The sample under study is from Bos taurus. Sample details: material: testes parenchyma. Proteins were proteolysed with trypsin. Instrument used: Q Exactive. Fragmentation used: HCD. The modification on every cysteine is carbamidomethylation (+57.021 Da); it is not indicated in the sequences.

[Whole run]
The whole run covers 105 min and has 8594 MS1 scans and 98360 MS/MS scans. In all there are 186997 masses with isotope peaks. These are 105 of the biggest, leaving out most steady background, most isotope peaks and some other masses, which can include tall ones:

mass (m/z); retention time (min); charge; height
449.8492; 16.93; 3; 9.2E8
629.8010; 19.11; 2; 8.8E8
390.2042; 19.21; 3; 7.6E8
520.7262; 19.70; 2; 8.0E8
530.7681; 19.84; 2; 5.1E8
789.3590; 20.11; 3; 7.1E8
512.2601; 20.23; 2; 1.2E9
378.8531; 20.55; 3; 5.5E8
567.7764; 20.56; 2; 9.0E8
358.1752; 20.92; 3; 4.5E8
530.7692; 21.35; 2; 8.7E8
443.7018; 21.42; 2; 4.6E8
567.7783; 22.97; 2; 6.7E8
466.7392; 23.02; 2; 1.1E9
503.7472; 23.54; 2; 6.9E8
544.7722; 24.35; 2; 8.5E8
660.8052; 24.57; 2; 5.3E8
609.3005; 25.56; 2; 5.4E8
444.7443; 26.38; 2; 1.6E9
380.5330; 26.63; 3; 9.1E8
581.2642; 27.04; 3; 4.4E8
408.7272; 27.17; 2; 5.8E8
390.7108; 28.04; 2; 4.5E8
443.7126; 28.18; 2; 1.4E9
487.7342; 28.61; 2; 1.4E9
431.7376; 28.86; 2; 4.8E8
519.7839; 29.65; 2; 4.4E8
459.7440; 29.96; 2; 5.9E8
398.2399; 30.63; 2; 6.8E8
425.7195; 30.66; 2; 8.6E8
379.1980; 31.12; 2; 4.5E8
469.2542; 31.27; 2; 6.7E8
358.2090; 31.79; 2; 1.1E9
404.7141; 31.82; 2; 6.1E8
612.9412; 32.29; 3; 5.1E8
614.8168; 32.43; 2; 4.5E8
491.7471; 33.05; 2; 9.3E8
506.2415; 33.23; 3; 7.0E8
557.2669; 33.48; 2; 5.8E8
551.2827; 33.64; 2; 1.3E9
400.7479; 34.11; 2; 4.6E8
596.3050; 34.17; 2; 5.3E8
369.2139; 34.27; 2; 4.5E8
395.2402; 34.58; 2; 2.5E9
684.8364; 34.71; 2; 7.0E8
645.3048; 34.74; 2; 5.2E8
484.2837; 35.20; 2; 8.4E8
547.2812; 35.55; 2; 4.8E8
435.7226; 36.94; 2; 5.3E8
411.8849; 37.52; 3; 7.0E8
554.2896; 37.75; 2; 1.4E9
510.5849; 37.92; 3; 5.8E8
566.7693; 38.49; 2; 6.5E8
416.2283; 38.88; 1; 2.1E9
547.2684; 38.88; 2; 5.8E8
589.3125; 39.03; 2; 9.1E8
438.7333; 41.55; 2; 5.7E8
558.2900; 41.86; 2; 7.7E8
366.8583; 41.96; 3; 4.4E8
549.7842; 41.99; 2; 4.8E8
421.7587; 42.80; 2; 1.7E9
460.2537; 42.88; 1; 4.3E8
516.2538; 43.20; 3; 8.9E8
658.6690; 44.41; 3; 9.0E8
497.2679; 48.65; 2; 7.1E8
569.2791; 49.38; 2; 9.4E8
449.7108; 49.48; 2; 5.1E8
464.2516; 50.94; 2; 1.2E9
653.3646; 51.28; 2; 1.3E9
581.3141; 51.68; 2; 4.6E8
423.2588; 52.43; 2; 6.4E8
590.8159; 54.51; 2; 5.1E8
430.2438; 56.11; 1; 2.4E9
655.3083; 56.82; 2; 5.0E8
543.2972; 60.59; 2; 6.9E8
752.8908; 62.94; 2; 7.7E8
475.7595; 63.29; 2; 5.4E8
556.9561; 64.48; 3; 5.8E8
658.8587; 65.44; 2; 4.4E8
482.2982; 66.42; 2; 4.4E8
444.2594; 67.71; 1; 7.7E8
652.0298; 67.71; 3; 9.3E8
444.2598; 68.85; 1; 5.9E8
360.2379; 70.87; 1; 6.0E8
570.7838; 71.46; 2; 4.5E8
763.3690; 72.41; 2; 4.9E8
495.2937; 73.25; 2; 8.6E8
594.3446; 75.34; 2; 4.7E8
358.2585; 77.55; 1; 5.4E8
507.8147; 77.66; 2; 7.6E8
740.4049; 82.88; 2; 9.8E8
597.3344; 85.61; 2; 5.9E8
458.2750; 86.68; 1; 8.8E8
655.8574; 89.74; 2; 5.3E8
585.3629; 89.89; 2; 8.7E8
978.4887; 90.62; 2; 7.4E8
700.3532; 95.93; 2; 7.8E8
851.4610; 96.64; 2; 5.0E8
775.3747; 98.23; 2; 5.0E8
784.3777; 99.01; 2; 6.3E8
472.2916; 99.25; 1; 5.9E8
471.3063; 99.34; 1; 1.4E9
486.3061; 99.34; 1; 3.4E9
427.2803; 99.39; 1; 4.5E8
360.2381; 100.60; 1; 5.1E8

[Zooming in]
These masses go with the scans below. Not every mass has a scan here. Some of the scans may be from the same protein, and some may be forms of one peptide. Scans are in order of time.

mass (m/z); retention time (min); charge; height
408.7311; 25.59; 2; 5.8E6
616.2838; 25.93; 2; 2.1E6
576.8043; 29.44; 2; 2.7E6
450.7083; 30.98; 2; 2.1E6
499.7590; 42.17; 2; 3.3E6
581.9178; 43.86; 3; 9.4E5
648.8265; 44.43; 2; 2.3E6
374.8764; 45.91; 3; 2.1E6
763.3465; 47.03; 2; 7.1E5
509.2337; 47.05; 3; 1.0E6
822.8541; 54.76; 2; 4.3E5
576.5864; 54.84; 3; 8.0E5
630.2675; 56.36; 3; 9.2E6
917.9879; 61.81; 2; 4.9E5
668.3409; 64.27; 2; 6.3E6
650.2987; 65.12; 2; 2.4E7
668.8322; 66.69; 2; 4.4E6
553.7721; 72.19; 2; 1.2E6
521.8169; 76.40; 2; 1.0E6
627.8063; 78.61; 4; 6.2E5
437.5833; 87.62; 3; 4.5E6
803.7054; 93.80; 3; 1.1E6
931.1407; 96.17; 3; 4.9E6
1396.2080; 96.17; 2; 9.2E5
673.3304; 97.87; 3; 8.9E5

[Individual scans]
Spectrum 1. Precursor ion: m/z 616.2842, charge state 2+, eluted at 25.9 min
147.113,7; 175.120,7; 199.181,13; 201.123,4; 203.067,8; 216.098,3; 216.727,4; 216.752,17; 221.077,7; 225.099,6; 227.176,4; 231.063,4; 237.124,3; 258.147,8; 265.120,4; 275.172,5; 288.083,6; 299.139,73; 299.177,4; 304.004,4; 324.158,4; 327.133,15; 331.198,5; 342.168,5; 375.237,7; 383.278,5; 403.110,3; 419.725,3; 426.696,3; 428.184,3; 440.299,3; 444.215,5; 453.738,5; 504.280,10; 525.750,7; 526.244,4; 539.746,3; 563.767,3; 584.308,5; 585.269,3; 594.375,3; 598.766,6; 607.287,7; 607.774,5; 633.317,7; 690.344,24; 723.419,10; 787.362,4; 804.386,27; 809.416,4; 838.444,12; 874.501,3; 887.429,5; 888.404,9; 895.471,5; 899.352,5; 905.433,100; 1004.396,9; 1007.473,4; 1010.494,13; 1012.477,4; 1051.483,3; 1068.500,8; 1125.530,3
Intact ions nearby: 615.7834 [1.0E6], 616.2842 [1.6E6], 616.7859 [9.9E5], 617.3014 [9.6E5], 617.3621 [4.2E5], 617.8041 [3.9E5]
Suggested sequence: YYTNGEETVR
ID confidence: almost certain, 99%
From: DR-beta chain (Q30263)
Fragment matches: y1 175.120; y3 375.237; y4 504.280; y5 633.317; y6 690.344; y7 804.386; y8 905.433; y9 1068.500; b2 327.133; b3 428.184; y7-NH3 787.362; y8-H2O 887.429; y8-NH3 888.404; y8-H2O^2 444.215; y9-NH3 1051.483; y9-H2O^2 525.750; y9-NH3^2 526.244; a2 299.139; parent-H2O^2 607.287; parent-NH3^2 607.774; int. TV 201.123; int. TN 216.098; int. YT-CO 237.124; int. YT 265.120

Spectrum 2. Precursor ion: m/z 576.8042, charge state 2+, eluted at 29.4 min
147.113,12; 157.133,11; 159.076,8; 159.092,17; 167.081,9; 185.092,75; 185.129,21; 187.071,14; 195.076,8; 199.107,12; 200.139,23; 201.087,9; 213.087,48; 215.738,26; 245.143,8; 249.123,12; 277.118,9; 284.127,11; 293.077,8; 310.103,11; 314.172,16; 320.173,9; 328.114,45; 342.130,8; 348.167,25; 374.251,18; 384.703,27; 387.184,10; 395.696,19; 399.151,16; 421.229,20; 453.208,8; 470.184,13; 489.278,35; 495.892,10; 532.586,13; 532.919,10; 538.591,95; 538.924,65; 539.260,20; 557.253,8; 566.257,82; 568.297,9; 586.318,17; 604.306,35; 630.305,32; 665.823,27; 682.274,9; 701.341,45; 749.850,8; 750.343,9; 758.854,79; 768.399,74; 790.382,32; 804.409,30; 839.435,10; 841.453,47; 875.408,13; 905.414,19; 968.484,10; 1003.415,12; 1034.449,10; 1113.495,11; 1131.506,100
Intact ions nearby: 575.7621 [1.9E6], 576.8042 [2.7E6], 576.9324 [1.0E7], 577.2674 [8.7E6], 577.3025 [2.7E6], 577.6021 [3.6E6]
Suggested sequence: LAEAPGAAEAPR
ID confidence: highly likely, 90%
From: Armadillo repeat containing X-linked 2 (ARMCX2, Q1RMT5)
Fragment matches: y8 768.399; y8^2 384.703; y9 839.435; y10 968.484; b2 185.129; b3 314.172; a2 157.133

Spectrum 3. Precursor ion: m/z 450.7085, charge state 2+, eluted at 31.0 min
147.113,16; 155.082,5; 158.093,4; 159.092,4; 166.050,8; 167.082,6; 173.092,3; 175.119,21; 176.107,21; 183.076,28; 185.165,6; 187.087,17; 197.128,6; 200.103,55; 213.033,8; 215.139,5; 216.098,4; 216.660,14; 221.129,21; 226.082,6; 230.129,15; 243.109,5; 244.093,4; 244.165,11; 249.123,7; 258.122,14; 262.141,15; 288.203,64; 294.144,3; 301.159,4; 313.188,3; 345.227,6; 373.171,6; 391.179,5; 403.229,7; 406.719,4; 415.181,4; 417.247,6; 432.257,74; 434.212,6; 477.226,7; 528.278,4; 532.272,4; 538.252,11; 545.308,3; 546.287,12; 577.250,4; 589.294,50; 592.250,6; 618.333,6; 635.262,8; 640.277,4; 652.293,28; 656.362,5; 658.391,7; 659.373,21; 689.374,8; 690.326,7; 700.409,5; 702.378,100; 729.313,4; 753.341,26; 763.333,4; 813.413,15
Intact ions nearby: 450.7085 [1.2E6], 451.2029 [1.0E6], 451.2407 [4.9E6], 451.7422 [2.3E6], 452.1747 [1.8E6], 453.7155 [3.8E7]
Suggested sequence: FTNFEDK
ID confidence: almost certain, 99%
From: Alpha-L-iduronidase (IDUA, E1BDR2)
Fragment matches: y1 147.113; y2 262.141; y3 391.179; y4 538.252; y5 652.293; y6 753.341; b2 249.123; y3-H2O 373.171; y5-NH3 635.262; a2 221.129

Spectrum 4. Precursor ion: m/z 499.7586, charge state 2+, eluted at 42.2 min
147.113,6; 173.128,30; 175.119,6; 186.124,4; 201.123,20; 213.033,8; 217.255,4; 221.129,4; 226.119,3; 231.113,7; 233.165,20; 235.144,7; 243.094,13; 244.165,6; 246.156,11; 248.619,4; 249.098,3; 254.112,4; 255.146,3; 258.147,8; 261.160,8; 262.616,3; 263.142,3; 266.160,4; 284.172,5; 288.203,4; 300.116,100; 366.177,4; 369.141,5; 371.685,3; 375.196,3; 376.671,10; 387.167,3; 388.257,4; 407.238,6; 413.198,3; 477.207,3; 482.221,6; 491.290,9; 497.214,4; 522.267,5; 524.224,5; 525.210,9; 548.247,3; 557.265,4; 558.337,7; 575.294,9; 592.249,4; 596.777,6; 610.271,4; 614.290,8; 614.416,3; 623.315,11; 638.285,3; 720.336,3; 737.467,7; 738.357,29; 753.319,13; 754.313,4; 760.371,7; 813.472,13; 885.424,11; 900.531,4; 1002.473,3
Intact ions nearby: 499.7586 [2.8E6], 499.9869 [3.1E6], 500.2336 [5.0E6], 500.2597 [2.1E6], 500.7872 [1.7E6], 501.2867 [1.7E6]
Suggested sequence: IFYGSFHK
ID confidence: more likely than not, 80%
Not ruled out: LFYGSFHK, less likely, 20%
Leucine and isoleucine cannot be told apart here.
From: Collagen alpha-1(XIV) chain (COL14A1, E1BA17)
Fragment matches (top candidate): y1 147.113; y2 284.172; y5 575.294; y6 738.357; y7 885.424; b2 261.160; y2-H2O 266.160; a2 233.165
Likely also present: QFEHLDPQNQHTFEAR (4+, m/z 499.99): y1 175.119; y2 246.156; y3 375.196; y4 522.267; y5 623.315; y6 760.371; y8 1002.473

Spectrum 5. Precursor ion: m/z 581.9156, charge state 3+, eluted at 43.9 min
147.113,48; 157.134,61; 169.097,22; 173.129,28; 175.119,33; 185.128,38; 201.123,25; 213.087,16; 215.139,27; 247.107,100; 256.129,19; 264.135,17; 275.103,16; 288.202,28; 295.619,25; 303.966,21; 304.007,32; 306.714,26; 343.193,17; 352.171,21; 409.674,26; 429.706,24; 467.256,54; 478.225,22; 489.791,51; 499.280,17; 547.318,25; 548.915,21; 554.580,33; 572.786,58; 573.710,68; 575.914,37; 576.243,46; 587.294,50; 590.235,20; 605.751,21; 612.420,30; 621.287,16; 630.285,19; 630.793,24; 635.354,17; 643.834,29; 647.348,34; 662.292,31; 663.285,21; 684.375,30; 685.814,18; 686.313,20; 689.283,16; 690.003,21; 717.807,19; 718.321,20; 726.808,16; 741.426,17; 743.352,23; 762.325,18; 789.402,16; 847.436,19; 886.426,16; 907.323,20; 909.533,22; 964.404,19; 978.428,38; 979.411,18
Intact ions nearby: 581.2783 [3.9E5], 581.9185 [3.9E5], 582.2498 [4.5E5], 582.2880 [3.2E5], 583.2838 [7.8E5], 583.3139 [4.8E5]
Suggested sequence: QYELM[Oxidation]VHTDM[Oxidation]DMAK
ID confidence: about even, 55%
Not ruled out: QYELM[Oxidation]VHTDMDM[Oxidation]AK, less likely, 30%
The peaks do not settle the modification site.
From: NADPH--cytochrome P450 reductase (POR, Q3SYT8)
Fragment matches (top candidate): y1 147.113; y10^2 605.751; y11^2 662.292; y12^2 726.808; y2-NH3 201.123; y12-H2O^2 717.807; b2-NH3 275.103; b5-H2O 663.285; b11-H2O^2 689.283; a2 264.135; parent-H2O^3 575.914; parent-NH3^3 576.243

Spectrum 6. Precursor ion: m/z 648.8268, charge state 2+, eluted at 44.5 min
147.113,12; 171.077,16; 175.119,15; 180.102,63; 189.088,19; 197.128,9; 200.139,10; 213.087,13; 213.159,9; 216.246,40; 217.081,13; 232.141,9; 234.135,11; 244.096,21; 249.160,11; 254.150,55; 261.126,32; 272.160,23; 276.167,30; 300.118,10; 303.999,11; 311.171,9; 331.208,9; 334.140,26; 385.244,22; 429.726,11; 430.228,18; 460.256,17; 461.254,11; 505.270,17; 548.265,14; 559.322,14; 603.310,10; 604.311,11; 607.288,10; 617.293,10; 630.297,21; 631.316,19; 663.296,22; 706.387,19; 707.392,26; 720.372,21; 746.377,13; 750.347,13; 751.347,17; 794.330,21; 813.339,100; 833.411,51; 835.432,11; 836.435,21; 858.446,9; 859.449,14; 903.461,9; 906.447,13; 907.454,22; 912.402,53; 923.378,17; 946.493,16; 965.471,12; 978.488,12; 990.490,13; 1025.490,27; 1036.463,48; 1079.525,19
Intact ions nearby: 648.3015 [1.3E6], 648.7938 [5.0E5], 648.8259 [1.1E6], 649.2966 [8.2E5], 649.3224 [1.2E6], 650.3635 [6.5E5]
Suggested sequence: ATVLVYGSDDTR
ID confidence: almost certain, 99%
From: Alpha-L-iduronidase (IDUA, E1BDR2)
Fragment matches: y1 175.119; y2 276.167; y7 813.339; y8 912.402; y9 1025.490; b3 272.160; b4 385.244; b9 906.447; b3-H2O 254.150
Likely also present: LM[Oxidation]IEMDGTENK (2+, m/z 648.79): y1 147.113; b2 261.126; y5 548.265; y6 663.296; y7 794.330; y8 923.378; y9 1036.463

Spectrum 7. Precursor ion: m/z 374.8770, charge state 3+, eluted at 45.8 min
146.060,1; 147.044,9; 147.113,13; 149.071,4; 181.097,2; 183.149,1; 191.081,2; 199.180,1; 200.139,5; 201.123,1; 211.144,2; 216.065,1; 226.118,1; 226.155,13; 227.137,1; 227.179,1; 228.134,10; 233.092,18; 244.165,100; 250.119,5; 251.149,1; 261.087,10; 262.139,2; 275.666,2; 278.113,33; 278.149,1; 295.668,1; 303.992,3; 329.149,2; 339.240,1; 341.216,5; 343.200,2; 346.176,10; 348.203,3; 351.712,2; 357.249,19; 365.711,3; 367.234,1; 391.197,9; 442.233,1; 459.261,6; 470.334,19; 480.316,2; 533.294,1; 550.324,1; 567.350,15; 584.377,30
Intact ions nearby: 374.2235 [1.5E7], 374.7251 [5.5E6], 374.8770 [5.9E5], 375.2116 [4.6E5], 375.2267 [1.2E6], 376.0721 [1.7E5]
Suggested sequence: PLHLEASLDK
ID confidence: more likely than not, 65%
From: Beta-arrestin-1 (ARRB1, P17870), if the peptide is right
Fragment matches: y1 147.113; y2 262.139; y5 533.294; b2 211.144; b3 348.203; b5^2 295.668; a2 183.149

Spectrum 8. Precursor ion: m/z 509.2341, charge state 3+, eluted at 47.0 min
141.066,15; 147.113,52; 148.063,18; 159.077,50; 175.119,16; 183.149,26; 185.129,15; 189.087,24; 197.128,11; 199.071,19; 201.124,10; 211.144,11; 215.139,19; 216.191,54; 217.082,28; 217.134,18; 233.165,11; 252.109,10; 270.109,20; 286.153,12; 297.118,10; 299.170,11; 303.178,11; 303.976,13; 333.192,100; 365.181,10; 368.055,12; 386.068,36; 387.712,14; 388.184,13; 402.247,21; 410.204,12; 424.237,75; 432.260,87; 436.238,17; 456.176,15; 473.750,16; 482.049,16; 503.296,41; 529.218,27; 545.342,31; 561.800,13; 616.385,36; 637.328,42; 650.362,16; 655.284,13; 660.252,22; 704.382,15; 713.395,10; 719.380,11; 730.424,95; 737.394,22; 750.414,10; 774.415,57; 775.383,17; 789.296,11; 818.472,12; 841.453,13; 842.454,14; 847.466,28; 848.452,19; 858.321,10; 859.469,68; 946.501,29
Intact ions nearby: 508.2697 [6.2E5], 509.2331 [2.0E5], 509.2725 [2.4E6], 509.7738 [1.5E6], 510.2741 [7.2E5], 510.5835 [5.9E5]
Suggested sequence: HNYGGMESFTVQR
ID confidence: highly likely, 90%
From: DR-beta chain (Q30263)
Fragment matches: y1 175.119; y2 303.178; y3 402.247; y4 503.296; y5 650.362; y6 737.394; b2 252.109; b5 529.218; b6 660.252; b7 789.296; y2-NH3 286.153; y6-H2O 719.380; b8-H2O 858.321
Likely also present: ASENAIVWK (2+, m/z 509.27): y1 147.113; b2 159.077; y2 333.192; y3 432.260; y4 545.342; y5 616.385; y6 730.424; y7 859.469; y8 946.501

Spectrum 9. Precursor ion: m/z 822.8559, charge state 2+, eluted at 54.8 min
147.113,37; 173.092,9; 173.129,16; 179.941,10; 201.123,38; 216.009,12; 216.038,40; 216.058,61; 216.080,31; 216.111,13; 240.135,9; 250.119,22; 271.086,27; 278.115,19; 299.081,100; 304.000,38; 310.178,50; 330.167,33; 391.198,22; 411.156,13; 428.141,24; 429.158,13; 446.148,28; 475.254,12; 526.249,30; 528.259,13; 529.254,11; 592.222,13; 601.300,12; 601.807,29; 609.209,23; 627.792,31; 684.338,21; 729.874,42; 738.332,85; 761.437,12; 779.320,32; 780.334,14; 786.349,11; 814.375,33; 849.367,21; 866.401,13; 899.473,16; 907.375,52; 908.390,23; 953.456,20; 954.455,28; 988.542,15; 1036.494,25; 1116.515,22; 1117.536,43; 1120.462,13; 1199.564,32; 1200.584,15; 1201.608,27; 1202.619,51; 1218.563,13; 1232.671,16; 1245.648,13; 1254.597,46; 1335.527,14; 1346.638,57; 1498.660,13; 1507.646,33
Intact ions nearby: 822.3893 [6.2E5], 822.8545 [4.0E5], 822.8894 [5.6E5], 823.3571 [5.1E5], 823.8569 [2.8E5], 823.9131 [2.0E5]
Suggested sequence: no peptide assigned

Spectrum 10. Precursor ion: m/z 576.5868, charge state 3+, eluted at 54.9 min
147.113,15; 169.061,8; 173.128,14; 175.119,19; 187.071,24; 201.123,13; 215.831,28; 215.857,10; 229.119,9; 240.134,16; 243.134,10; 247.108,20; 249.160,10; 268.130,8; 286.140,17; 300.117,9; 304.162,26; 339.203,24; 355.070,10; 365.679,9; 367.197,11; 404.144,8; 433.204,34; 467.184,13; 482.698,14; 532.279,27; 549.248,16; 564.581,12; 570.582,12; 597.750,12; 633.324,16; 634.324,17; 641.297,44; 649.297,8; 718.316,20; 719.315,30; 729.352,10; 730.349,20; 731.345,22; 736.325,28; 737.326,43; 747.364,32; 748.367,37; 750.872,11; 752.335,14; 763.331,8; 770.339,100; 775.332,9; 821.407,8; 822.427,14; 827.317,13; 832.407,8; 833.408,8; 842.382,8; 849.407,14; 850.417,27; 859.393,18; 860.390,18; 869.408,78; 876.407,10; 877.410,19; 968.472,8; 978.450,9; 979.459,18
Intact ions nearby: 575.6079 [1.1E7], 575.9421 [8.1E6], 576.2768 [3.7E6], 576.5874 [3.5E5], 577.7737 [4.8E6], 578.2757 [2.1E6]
Suggested sequence: QYELMVHTDM[Oxidation]DMAK
ID confidence: about even, 45%
Not ruled out: QYELMVHTDMDM[Oxidation]AK, about even, 45%
The peaks do not settle the modification site.
From: NADPH--cytochrome P450 reductase (POR, Q3SYT8)
Fragment matches (top candidate): y1 147.113; y7 827.317; y8^2 482.698; y10^2 597.750; y2-NH3 201.123; y7-CH4SO 763.331; b3-NH3 404.144; parent-H2O^3 570.582

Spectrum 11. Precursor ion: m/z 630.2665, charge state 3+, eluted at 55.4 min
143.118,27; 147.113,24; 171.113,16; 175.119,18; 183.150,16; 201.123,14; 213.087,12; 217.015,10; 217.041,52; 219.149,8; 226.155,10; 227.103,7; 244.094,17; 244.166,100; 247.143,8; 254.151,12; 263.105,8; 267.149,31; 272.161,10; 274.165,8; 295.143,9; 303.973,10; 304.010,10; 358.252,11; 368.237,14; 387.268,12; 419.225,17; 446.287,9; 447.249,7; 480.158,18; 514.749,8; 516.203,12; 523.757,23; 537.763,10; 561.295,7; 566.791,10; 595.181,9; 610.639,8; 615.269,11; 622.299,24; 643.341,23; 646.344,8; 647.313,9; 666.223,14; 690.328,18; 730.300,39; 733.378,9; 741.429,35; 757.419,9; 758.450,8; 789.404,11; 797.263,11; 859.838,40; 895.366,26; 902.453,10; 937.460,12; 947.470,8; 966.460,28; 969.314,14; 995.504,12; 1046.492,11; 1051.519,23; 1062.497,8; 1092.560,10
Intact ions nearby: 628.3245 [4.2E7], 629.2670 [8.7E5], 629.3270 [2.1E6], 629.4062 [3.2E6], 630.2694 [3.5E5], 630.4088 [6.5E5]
Suggested sequence: not identified

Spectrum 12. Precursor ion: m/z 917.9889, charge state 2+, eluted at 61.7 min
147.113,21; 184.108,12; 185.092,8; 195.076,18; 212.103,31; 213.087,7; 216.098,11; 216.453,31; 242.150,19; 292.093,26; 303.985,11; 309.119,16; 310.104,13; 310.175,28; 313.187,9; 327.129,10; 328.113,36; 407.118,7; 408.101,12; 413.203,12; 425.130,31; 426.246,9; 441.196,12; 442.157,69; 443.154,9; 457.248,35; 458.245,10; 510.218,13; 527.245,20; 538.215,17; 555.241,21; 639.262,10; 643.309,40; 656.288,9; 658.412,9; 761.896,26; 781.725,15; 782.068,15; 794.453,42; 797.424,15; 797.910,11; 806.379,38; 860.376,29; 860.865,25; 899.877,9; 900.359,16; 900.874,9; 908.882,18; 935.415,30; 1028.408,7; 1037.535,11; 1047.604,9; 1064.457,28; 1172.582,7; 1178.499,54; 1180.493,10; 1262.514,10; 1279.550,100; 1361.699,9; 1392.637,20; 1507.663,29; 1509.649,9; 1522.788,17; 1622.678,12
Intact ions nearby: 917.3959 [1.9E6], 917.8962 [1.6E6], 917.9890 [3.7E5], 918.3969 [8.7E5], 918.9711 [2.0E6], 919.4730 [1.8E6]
Suggested sequence: LQAPSTSLQDPGTLGPPR
ID confidence: highly likely, 90%
From: Echinoderm microtubule-associated protein-like 3 (EML3, F6RJ80)
Fragment matches: y4 426.246; y8 794.453; y10 1037.535; y15 1522.788; y15^2 761.896; b2 242.150; b3 313.187

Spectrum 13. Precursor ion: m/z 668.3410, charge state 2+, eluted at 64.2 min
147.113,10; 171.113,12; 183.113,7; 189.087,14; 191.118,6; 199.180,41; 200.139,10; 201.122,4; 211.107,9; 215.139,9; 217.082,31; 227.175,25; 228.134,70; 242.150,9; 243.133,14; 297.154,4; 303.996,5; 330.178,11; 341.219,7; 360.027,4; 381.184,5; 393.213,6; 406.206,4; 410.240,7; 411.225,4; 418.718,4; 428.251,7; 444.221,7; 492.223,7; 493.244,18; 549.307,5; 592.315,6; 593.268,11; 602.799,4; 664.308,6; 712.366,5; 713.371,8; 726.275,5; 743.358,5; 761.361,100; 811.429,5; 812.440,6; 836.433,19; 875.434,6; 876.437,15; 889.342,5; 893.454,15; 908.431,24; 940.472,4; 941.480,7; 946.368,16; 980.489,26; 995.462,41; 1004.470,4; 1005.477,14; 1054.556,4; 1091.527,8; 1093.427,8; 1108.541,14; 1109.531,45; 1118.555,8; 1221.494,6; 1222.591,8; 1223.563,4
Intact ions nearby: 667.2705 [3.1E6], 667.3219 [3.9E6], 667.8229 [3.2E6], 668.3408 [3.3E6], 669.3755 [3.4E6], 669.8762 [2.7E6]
Suggested sequence: LNISFPATGCQK
ID confidence: almost certain, 99%
From: Small ribosomal subunit protein eS6 (RPS6, Q5E995)
Fragment matches: y1 147.113; y4 492.223; y5 593.268; y6 664.308; y7 761.361; y7^2 381.184; y8 908.431; y9 995.462; y10 1108.541; y11 1222.591; b2 228.134; b3 341.219; b4 428.251; y7-H2O 743.358; y10-NH3 1091.527; y11-H2O^2 602.799; b2-NH3 211.107; b4-H2O 410.240; b4-NH3 411.225; a2 200.139; int. IS-H2O 183.113; int. IS 201.122
Likely also present: ILESGPFVSCVK (2+, m/z 668.35): b2 227.175; y4 493.244; y5 592.315; y7 836.433; y8 893.454; y9 980.489; y10 1109.531

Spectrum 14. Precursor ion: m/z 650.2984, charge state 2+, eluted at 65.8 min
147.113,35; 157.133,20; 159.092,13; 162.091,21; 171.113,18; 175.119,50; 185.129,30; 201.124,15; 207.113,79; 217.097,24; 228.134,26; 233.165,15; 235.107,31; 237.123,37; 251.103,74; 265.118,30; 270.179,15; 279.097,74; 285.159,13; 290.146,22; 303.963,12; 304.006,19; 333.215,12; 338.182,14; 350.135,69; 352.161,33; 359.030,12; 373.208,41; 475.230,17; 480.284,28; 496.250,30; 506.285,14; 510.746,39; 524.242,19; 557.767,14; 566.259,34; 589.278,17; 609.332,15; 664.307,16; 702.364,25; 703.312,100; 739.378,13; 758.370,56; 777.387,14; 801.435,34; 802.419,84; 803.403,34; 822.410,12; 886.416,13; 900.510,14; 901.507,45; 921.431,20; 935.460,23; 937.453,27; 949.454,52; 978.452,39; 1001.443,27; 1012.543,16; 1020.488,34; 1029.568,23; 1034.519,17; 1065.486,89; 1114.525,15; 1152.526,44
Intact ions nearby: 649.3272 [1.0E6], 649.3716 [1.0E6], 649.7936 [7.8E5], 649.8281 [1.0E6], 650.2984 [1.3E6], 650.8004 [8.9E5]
Suggested sequence: FSSGYYDFSVK
ID confidence: almost certain, 99%
From: Dolichyl-diphosphooligosaccharide--protein glycosyltransferase subunit 2 (RPN2, Q3SZI6)
Fragment matches: y1 147.113; y3 333.215; y4 480.284; y6 758.370; y7 921.431; y8 978.452; y9 1065.486; y10 1152.526; b2 235.107; y9-H2O^2 524.242; b2-H2O 217.097; a2 207.113; int. DFS 350.135
Likely also present: LGVQVVITDPEK (2+, m/z 649.37): b2 171.113; b3 270.179; y3 373.208; y5 589.278; y6 702.364; y7 801.435

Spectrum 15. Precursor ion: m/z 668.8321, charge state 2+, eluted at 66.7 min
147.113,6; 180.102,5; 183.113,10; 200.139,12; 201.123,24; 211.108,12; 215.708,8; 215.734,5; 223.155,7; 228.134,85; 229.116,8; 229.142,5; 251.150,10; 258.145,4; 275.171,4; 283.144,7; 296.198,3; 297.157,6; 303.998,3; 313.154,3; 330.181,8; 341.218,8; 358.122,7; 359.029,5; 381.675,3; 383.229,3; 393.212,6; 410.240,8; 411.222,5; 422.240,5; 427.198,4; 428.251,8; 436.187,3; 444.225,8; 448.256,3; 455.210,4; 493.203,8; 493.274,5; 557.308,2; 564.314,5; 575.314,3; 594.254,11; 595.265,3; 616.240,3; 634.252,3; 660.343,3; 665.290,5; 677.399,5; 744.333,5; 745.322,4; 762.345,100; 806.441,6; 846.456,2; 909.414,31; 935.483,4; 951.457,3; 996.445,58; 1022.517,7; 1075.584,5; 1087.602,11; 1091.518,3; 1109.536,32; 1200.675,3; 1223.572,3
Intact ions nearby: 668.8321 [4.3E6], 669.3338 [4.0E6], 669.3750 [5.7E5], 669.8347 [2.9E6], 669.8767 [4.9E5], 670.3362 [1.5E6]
Compared with scan 13, the neutral mass is about 0.98 Da heavier. The peaks in common include scan 13's b2, b3, b4 and y1. Shifted by that mass, divided by the ion's charge: that scan's y4 to 493.203, y5 to 594.254, y6 to 665.290, y7 to 762.345, y7^2 to 381.675.
Suggested sequence: LNISFPATGCQ[Deamidated]K
ID confidence: highly likely, 95%
From: Small ribosomal subunit protein eS6 (RPS6, Q5E995)
Fragment matches: y1 147.113; y3 436.187; y4 493.203; y5 594.254; y6 665.290; y7 762.345; y7^2 381.675; y8 909.414; y8^2 455.210; y9 996.445; y10 1109.536; y11 1223.572; b2 228.134; b3 341.218; b4 428.251; b5 575.314; y2-H2O 258.145; y7-H2O 744.333; y7-NH3 745.322; y10-H2O 1091.518; b2-NH3 211.108; b4-H2O 410.240; b4-NH3 411.222; b5-H2O 557.308; a2 200.139; int. IS-H2O 183.113; int. IS 201.123; int. PATGCQ[Deamidated] 616.240

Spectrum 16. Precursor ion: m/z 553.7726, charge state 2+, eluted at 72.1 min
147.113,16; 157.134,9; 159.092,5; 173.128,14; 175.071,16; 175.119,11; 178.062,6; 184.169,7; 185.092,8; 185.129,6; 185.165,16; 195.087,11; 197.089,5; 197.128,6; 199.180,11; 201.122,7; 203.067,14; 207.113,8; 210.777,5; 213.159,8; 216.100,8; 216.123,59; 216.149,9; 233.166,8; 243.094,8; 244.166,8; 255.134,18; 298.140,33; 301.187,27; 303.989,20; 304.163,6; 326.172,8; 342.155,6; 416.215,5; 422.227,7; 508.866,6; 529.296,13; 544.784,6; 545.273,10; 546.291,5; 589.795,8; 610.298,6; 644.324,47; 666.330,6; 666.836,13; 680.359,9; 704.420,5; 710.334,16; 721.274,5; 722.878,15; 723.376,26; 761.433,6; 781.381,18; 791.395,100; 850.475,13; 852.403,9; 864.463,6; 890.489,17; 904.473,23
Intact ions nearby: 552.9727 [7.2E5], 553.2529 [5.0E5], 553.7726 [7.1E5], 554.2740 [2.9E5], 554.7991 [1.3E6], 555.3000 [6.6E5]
Suggested sequence: DSLFDIDGPK
ID confidence: almost certain, 99%
From: PHD finger protein 23 (PHF23, A5D962)
Fragment matches: y1 147.113; y2 244.166; y3 301.187; y4 416.215; y5 529.296; y6 644.324; y7 791.395; y8 904.473; b2 203.067; b3-H2O 298.140; a2 175.071

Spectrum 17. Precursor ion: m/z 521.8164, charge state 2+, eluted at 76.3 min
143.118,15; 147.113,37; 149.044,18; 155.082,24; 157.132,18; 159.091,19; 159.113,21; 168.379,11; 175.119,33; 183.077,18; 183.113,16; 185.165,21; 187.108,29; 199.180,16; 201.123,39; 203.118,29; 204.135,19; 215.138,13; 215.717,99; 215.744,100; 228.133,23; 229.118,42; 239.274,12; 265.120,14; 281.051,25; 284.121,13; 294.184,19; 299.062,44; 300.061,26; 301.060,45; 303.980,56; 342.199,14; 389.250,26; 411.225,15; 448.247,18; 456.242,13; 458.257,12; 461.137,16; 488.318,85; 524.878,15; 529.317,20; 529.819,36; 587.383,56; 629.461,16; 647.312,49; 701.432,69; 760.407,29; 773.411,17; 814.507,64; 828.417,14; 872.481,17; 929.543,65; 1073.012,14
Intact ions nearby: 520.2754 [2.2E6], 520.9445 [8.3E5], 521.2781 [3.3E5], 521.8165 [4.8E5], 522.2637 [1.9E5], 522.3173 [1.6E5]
Suggested sequence: IDLNVVTLR
ID confidence: almost certain, 99%
From: Nuclear envelope integral membrane protein 1 (NEMP1, A7MBC7)
Fragment matches: y1 175.119; y3 389.250; y4 488.318; y5 587.383; y6 701.432; y7 814.507; y8 929.543; b2 229.118; b3 342.199; b4 456.242; a2 201.123

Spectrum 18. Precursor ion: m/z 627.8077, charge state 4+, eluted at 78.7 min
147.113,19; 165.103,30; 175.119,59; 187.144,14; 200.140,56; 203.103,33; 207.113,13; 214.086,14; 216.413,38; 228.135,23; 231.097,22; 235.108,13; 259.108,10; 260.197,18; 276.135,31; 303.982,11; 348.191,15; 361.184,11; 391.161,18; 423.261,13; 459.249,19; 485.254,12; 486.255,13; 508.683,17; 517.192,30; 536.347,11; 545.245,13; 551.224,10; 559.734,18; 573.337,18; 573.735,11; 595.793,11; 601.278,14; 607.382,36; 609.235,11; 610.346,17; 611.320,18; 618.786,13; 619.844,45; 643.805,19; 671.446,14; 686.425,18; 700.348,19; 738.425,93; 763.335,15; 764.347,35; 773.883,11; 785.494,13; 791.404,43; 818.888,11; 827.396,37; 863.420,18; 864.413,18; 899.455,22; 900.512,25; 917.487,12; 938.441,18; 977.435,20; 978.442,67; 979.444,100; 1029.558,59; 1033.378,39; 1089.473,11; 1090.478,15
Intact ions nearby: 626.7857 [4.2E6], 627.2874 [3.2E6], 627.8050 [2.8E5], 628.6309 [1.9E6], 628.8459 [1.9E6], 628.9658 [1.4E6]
Suggested sequence: YALLSNDNAFLSYHPHQFSQR
ID confidence: highly likely, 90%
From: Alpha-L-iduronidase (IDUA, E1BDR2)
Fragment matches: y1 175.119; y7 899.455; y10^2 643.805; y11^2 700.348; y12^2 773.883; b2 235.108; b3 348.191; a2 207.113
Likely also present: TECNHYNNIMALYLK (3+, m/z 628.63): y1 147.113; b2 231.097; y2 260.197; y3 423.261; y4 536.347; y5 607.382; y6 738.425; b8 1033.378

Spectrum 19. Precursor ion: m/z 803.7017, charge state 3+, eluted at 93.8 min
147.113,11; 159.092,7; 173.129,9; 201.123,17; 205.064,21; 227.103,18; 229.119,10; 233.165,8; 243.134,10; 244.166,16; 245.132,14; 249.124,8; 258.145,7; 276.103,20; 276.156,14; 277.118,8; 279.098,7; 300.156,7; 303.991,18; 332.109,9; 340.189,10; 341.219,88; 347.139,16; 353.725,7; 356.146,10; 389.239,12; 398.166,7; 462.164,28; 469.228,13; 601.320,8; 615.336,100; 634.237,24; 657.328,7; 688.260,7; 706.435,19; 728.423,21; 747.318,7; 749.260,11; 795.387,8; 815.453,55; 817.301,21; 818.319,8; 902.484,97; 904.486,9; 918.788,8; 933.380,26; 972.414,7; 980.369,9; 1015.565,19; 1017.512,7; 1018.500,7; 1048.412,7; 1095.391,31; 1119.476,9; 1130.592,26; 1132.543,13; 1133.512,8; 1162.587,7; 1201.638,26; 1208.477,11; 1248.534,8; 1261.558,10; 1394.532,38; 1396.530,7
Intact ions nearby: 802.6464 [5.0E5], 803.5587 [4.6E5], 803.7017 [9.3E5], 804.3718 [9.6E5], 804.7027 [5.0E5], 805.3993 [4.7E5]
Suggested sequence: GM[Oxidation]AADPEEYDLADLSSLPEIEK
ID confidence: highly likely, 90%
From: NADPH--cytochrome P450 reductase (POR, Q3SYT8)
Fragment matches: y1 147.113; y2 276.156; y3 389.239; y5 615.336; y6 728.423; y7 815.453; y8 902.484; y9 1015.565; y10 1130.592; y11 1201.638; y11^2 601.320; b2 205.064; b3 276.103; b4 347.139; b5 462.164; b7 688.260; b8 817.301; b9 980.369; b10 1095.391; b11 1208.477; b13 1394.532; y2-H2O 258.145; b5-CH4SO 398.166; int. LS-CO 173.129; int. LS 201.123; int. PE 227.103; int. DL 229.119; int. EI 243.134; int. YD 279.098; int. DLA 300.156; int. LPE 340.189; int. PEE 356.146; int. PEIE 469.228; int. PEEYD 634.237; int. PEEYDL 747.318

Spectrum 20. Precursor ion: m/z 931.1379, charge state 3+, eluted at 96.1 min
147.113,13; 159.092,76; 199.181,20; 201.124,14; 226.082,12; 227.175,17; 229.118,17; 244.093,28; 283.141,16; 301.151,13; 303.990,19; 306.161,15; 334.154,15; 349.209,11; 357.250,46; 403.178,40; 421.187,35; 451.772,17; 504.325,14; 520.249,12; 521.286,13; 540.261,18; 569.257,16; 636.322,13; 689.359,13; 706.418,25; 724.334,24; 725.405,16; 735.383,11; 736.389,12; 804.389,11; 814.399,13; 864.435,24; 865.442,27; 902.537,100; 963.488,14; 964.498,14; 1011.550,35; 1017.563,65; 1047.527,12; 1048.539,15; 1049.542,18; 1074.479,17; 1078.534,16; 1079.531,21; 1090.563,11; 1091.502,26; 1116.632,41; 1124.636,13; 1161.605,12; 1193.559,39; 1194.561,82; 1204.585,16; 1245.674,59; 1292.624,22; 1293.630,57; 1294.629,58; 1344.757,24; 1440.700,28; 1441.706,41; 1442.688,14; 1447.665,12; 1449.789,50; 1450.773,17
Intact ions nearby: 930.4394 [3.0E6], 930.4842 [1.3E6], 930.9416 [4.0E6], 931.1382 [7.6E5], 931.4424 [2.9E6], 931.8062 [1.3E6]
Suggested sequence: IIYNNADGTEINEVEVDPVTTFPLK
ID confidence: almost certain, 99%
From: Collagen alpha-1(XIV) chain (COL14A1, E1BA17)
Fragment matches: y1 147.113; y3 357.250; y6 706.418; y8 902.537; y8^2 451.772; y9 1017.563; y10 1116.632; y11 1245.674; b2 227.175; b6 689.359; b7 804.389; b10 1091.502; b11 1204.585; b13 1447.665; y20-H2O^2 1078.534; b10-NH3 1074.479; a2 199.181; int. ADG 244.093

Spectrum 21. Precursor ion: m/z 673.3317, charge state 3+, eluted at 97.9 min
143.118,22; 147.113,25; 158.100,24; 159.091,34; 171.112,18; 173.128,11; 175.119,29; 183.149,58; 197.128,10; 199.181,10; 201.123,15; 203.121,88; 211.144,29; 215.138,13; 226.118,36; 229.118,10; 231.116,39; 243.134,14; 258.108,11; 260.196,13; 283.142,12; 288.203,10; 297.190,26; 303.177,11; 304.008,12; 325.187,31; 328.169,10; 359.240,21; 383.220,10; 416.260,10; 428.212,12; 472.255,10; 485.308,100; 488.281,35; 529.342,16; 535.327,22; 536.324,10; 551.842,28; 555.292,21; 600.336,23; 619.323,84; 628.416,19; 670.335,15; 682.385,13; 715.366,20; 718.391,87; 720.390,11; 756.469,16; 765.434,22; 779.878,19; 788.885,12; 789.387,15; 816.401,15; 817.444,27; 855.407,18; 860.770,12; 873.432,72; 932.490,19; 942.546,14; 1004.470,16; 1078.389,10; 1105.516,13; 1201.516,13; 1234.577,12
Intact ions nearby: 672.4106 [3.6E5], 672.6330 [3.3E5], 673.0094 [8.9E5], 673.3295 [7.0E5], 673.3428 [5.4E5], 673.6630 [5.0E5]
Suggested sequence: AVADALETGEEDVVMEALR
ID confidence: almost certain, 99%
From: Chaperone Ric-8A (RIC8A, Q5E9J8)
Fragment matches: y1 175.119; y2 288.203; y3 359.240; y4 488.281; y5 619.323; y6 718.391; y7 817.444; y8 932.490; b2 171.112; b5 428.212; b7 670.335; b12 1201.516; a2 143.118; int. ADA 258.108

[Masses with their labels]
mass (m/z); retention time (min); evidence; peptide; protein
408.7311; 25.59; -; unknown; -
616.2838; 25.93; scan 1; YYTNGEETVR; DR-beta chain (Q30263)
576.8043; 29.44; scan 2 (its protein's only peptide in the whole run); LAEAPGAAEAPR; ARMCX2 (rests on one peptide)
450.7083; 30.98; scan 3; FTNFEDK; IDUA
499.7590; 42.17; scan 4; IFYGSFHK (I or L uncertain); COL14A1
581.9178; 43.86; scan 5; QYELM[Oxidation]VHTDM[Oxidation]DMAK (site uncertain); POR
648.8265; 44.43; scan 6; ATVLVYGSDDTR; IDUA
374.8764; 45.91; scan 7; PLHLEASLDK (uncertain); ARRB1, if the peptide is right
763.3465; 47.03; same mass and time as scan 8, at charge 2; HNYGGMESFTVQR; DR-beta chain (Q30263)
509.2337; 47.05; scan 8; HNYGGMESFTVQR; DR-beta chain (Q30263)
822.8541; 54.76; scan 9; unknown; -
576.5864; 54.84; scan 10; QYELMVHTDM[Oxidation]DMAK (site uncertain); POR
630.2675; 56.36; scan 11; unknown; -
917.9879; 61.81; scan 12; LQAPSTSLQDPGTLGPPR; EML3
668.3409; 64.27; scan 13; LNISFPATGCQK; RPS6
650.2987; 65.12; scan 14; FSSGYYDFSVK; RPN2
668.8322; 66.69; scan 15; LNISFPATGCQ[Deamidated]K; RPS6
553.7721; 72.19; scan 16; DSLFDIDGPK; PHF23
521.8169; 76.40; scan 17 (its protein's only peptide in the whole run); IDLNVVTLR; NEMP1 (rests on one peptide)
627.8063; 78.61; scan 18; YALLSNDNAFLSYHPHQFSQR; IDUA
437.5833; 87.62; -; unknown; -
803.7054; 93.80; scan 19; GM[Oxidation]AADPEEYDLADLSSLPEIEK; POR
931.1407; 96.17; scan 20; IIYNNADGTEINEVEVDPVTTFPLK; COL14A1
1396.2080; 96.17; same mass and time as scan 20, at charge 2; IIYNNADGTEINEVEVDPVTTFPLK; COL14A1
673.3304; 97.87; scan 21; AVADALETGEEDVVMEALR; RIC8A

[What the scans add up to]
- Scans 1 and 8: 2 peptides of DR-beta chain (Q30263). These scans cover residues 59-68 and 110-122 of its 266 residues.
- Scans 3, 6 and 18: 3 peptides of Alpha-L-iduronidase (IDUA, E1BDR2). These scans cover residues 139-145, 342-362 and 435-446 of its 651 residues.
- Scans 4 and 20: 2 peptides of Collagen alpha-1(XIV) chain (COL14A1, E1BA17). These scans cover residues 575-599 and 1361-1368 of its 1789 residues.
- Scans 5, 10 and 19: 2 peptides of NADPH--cytochrome P450 reductase (POR, Q3SYT8). These scans cover residues 109-130 and 244-257 of its 678 residues.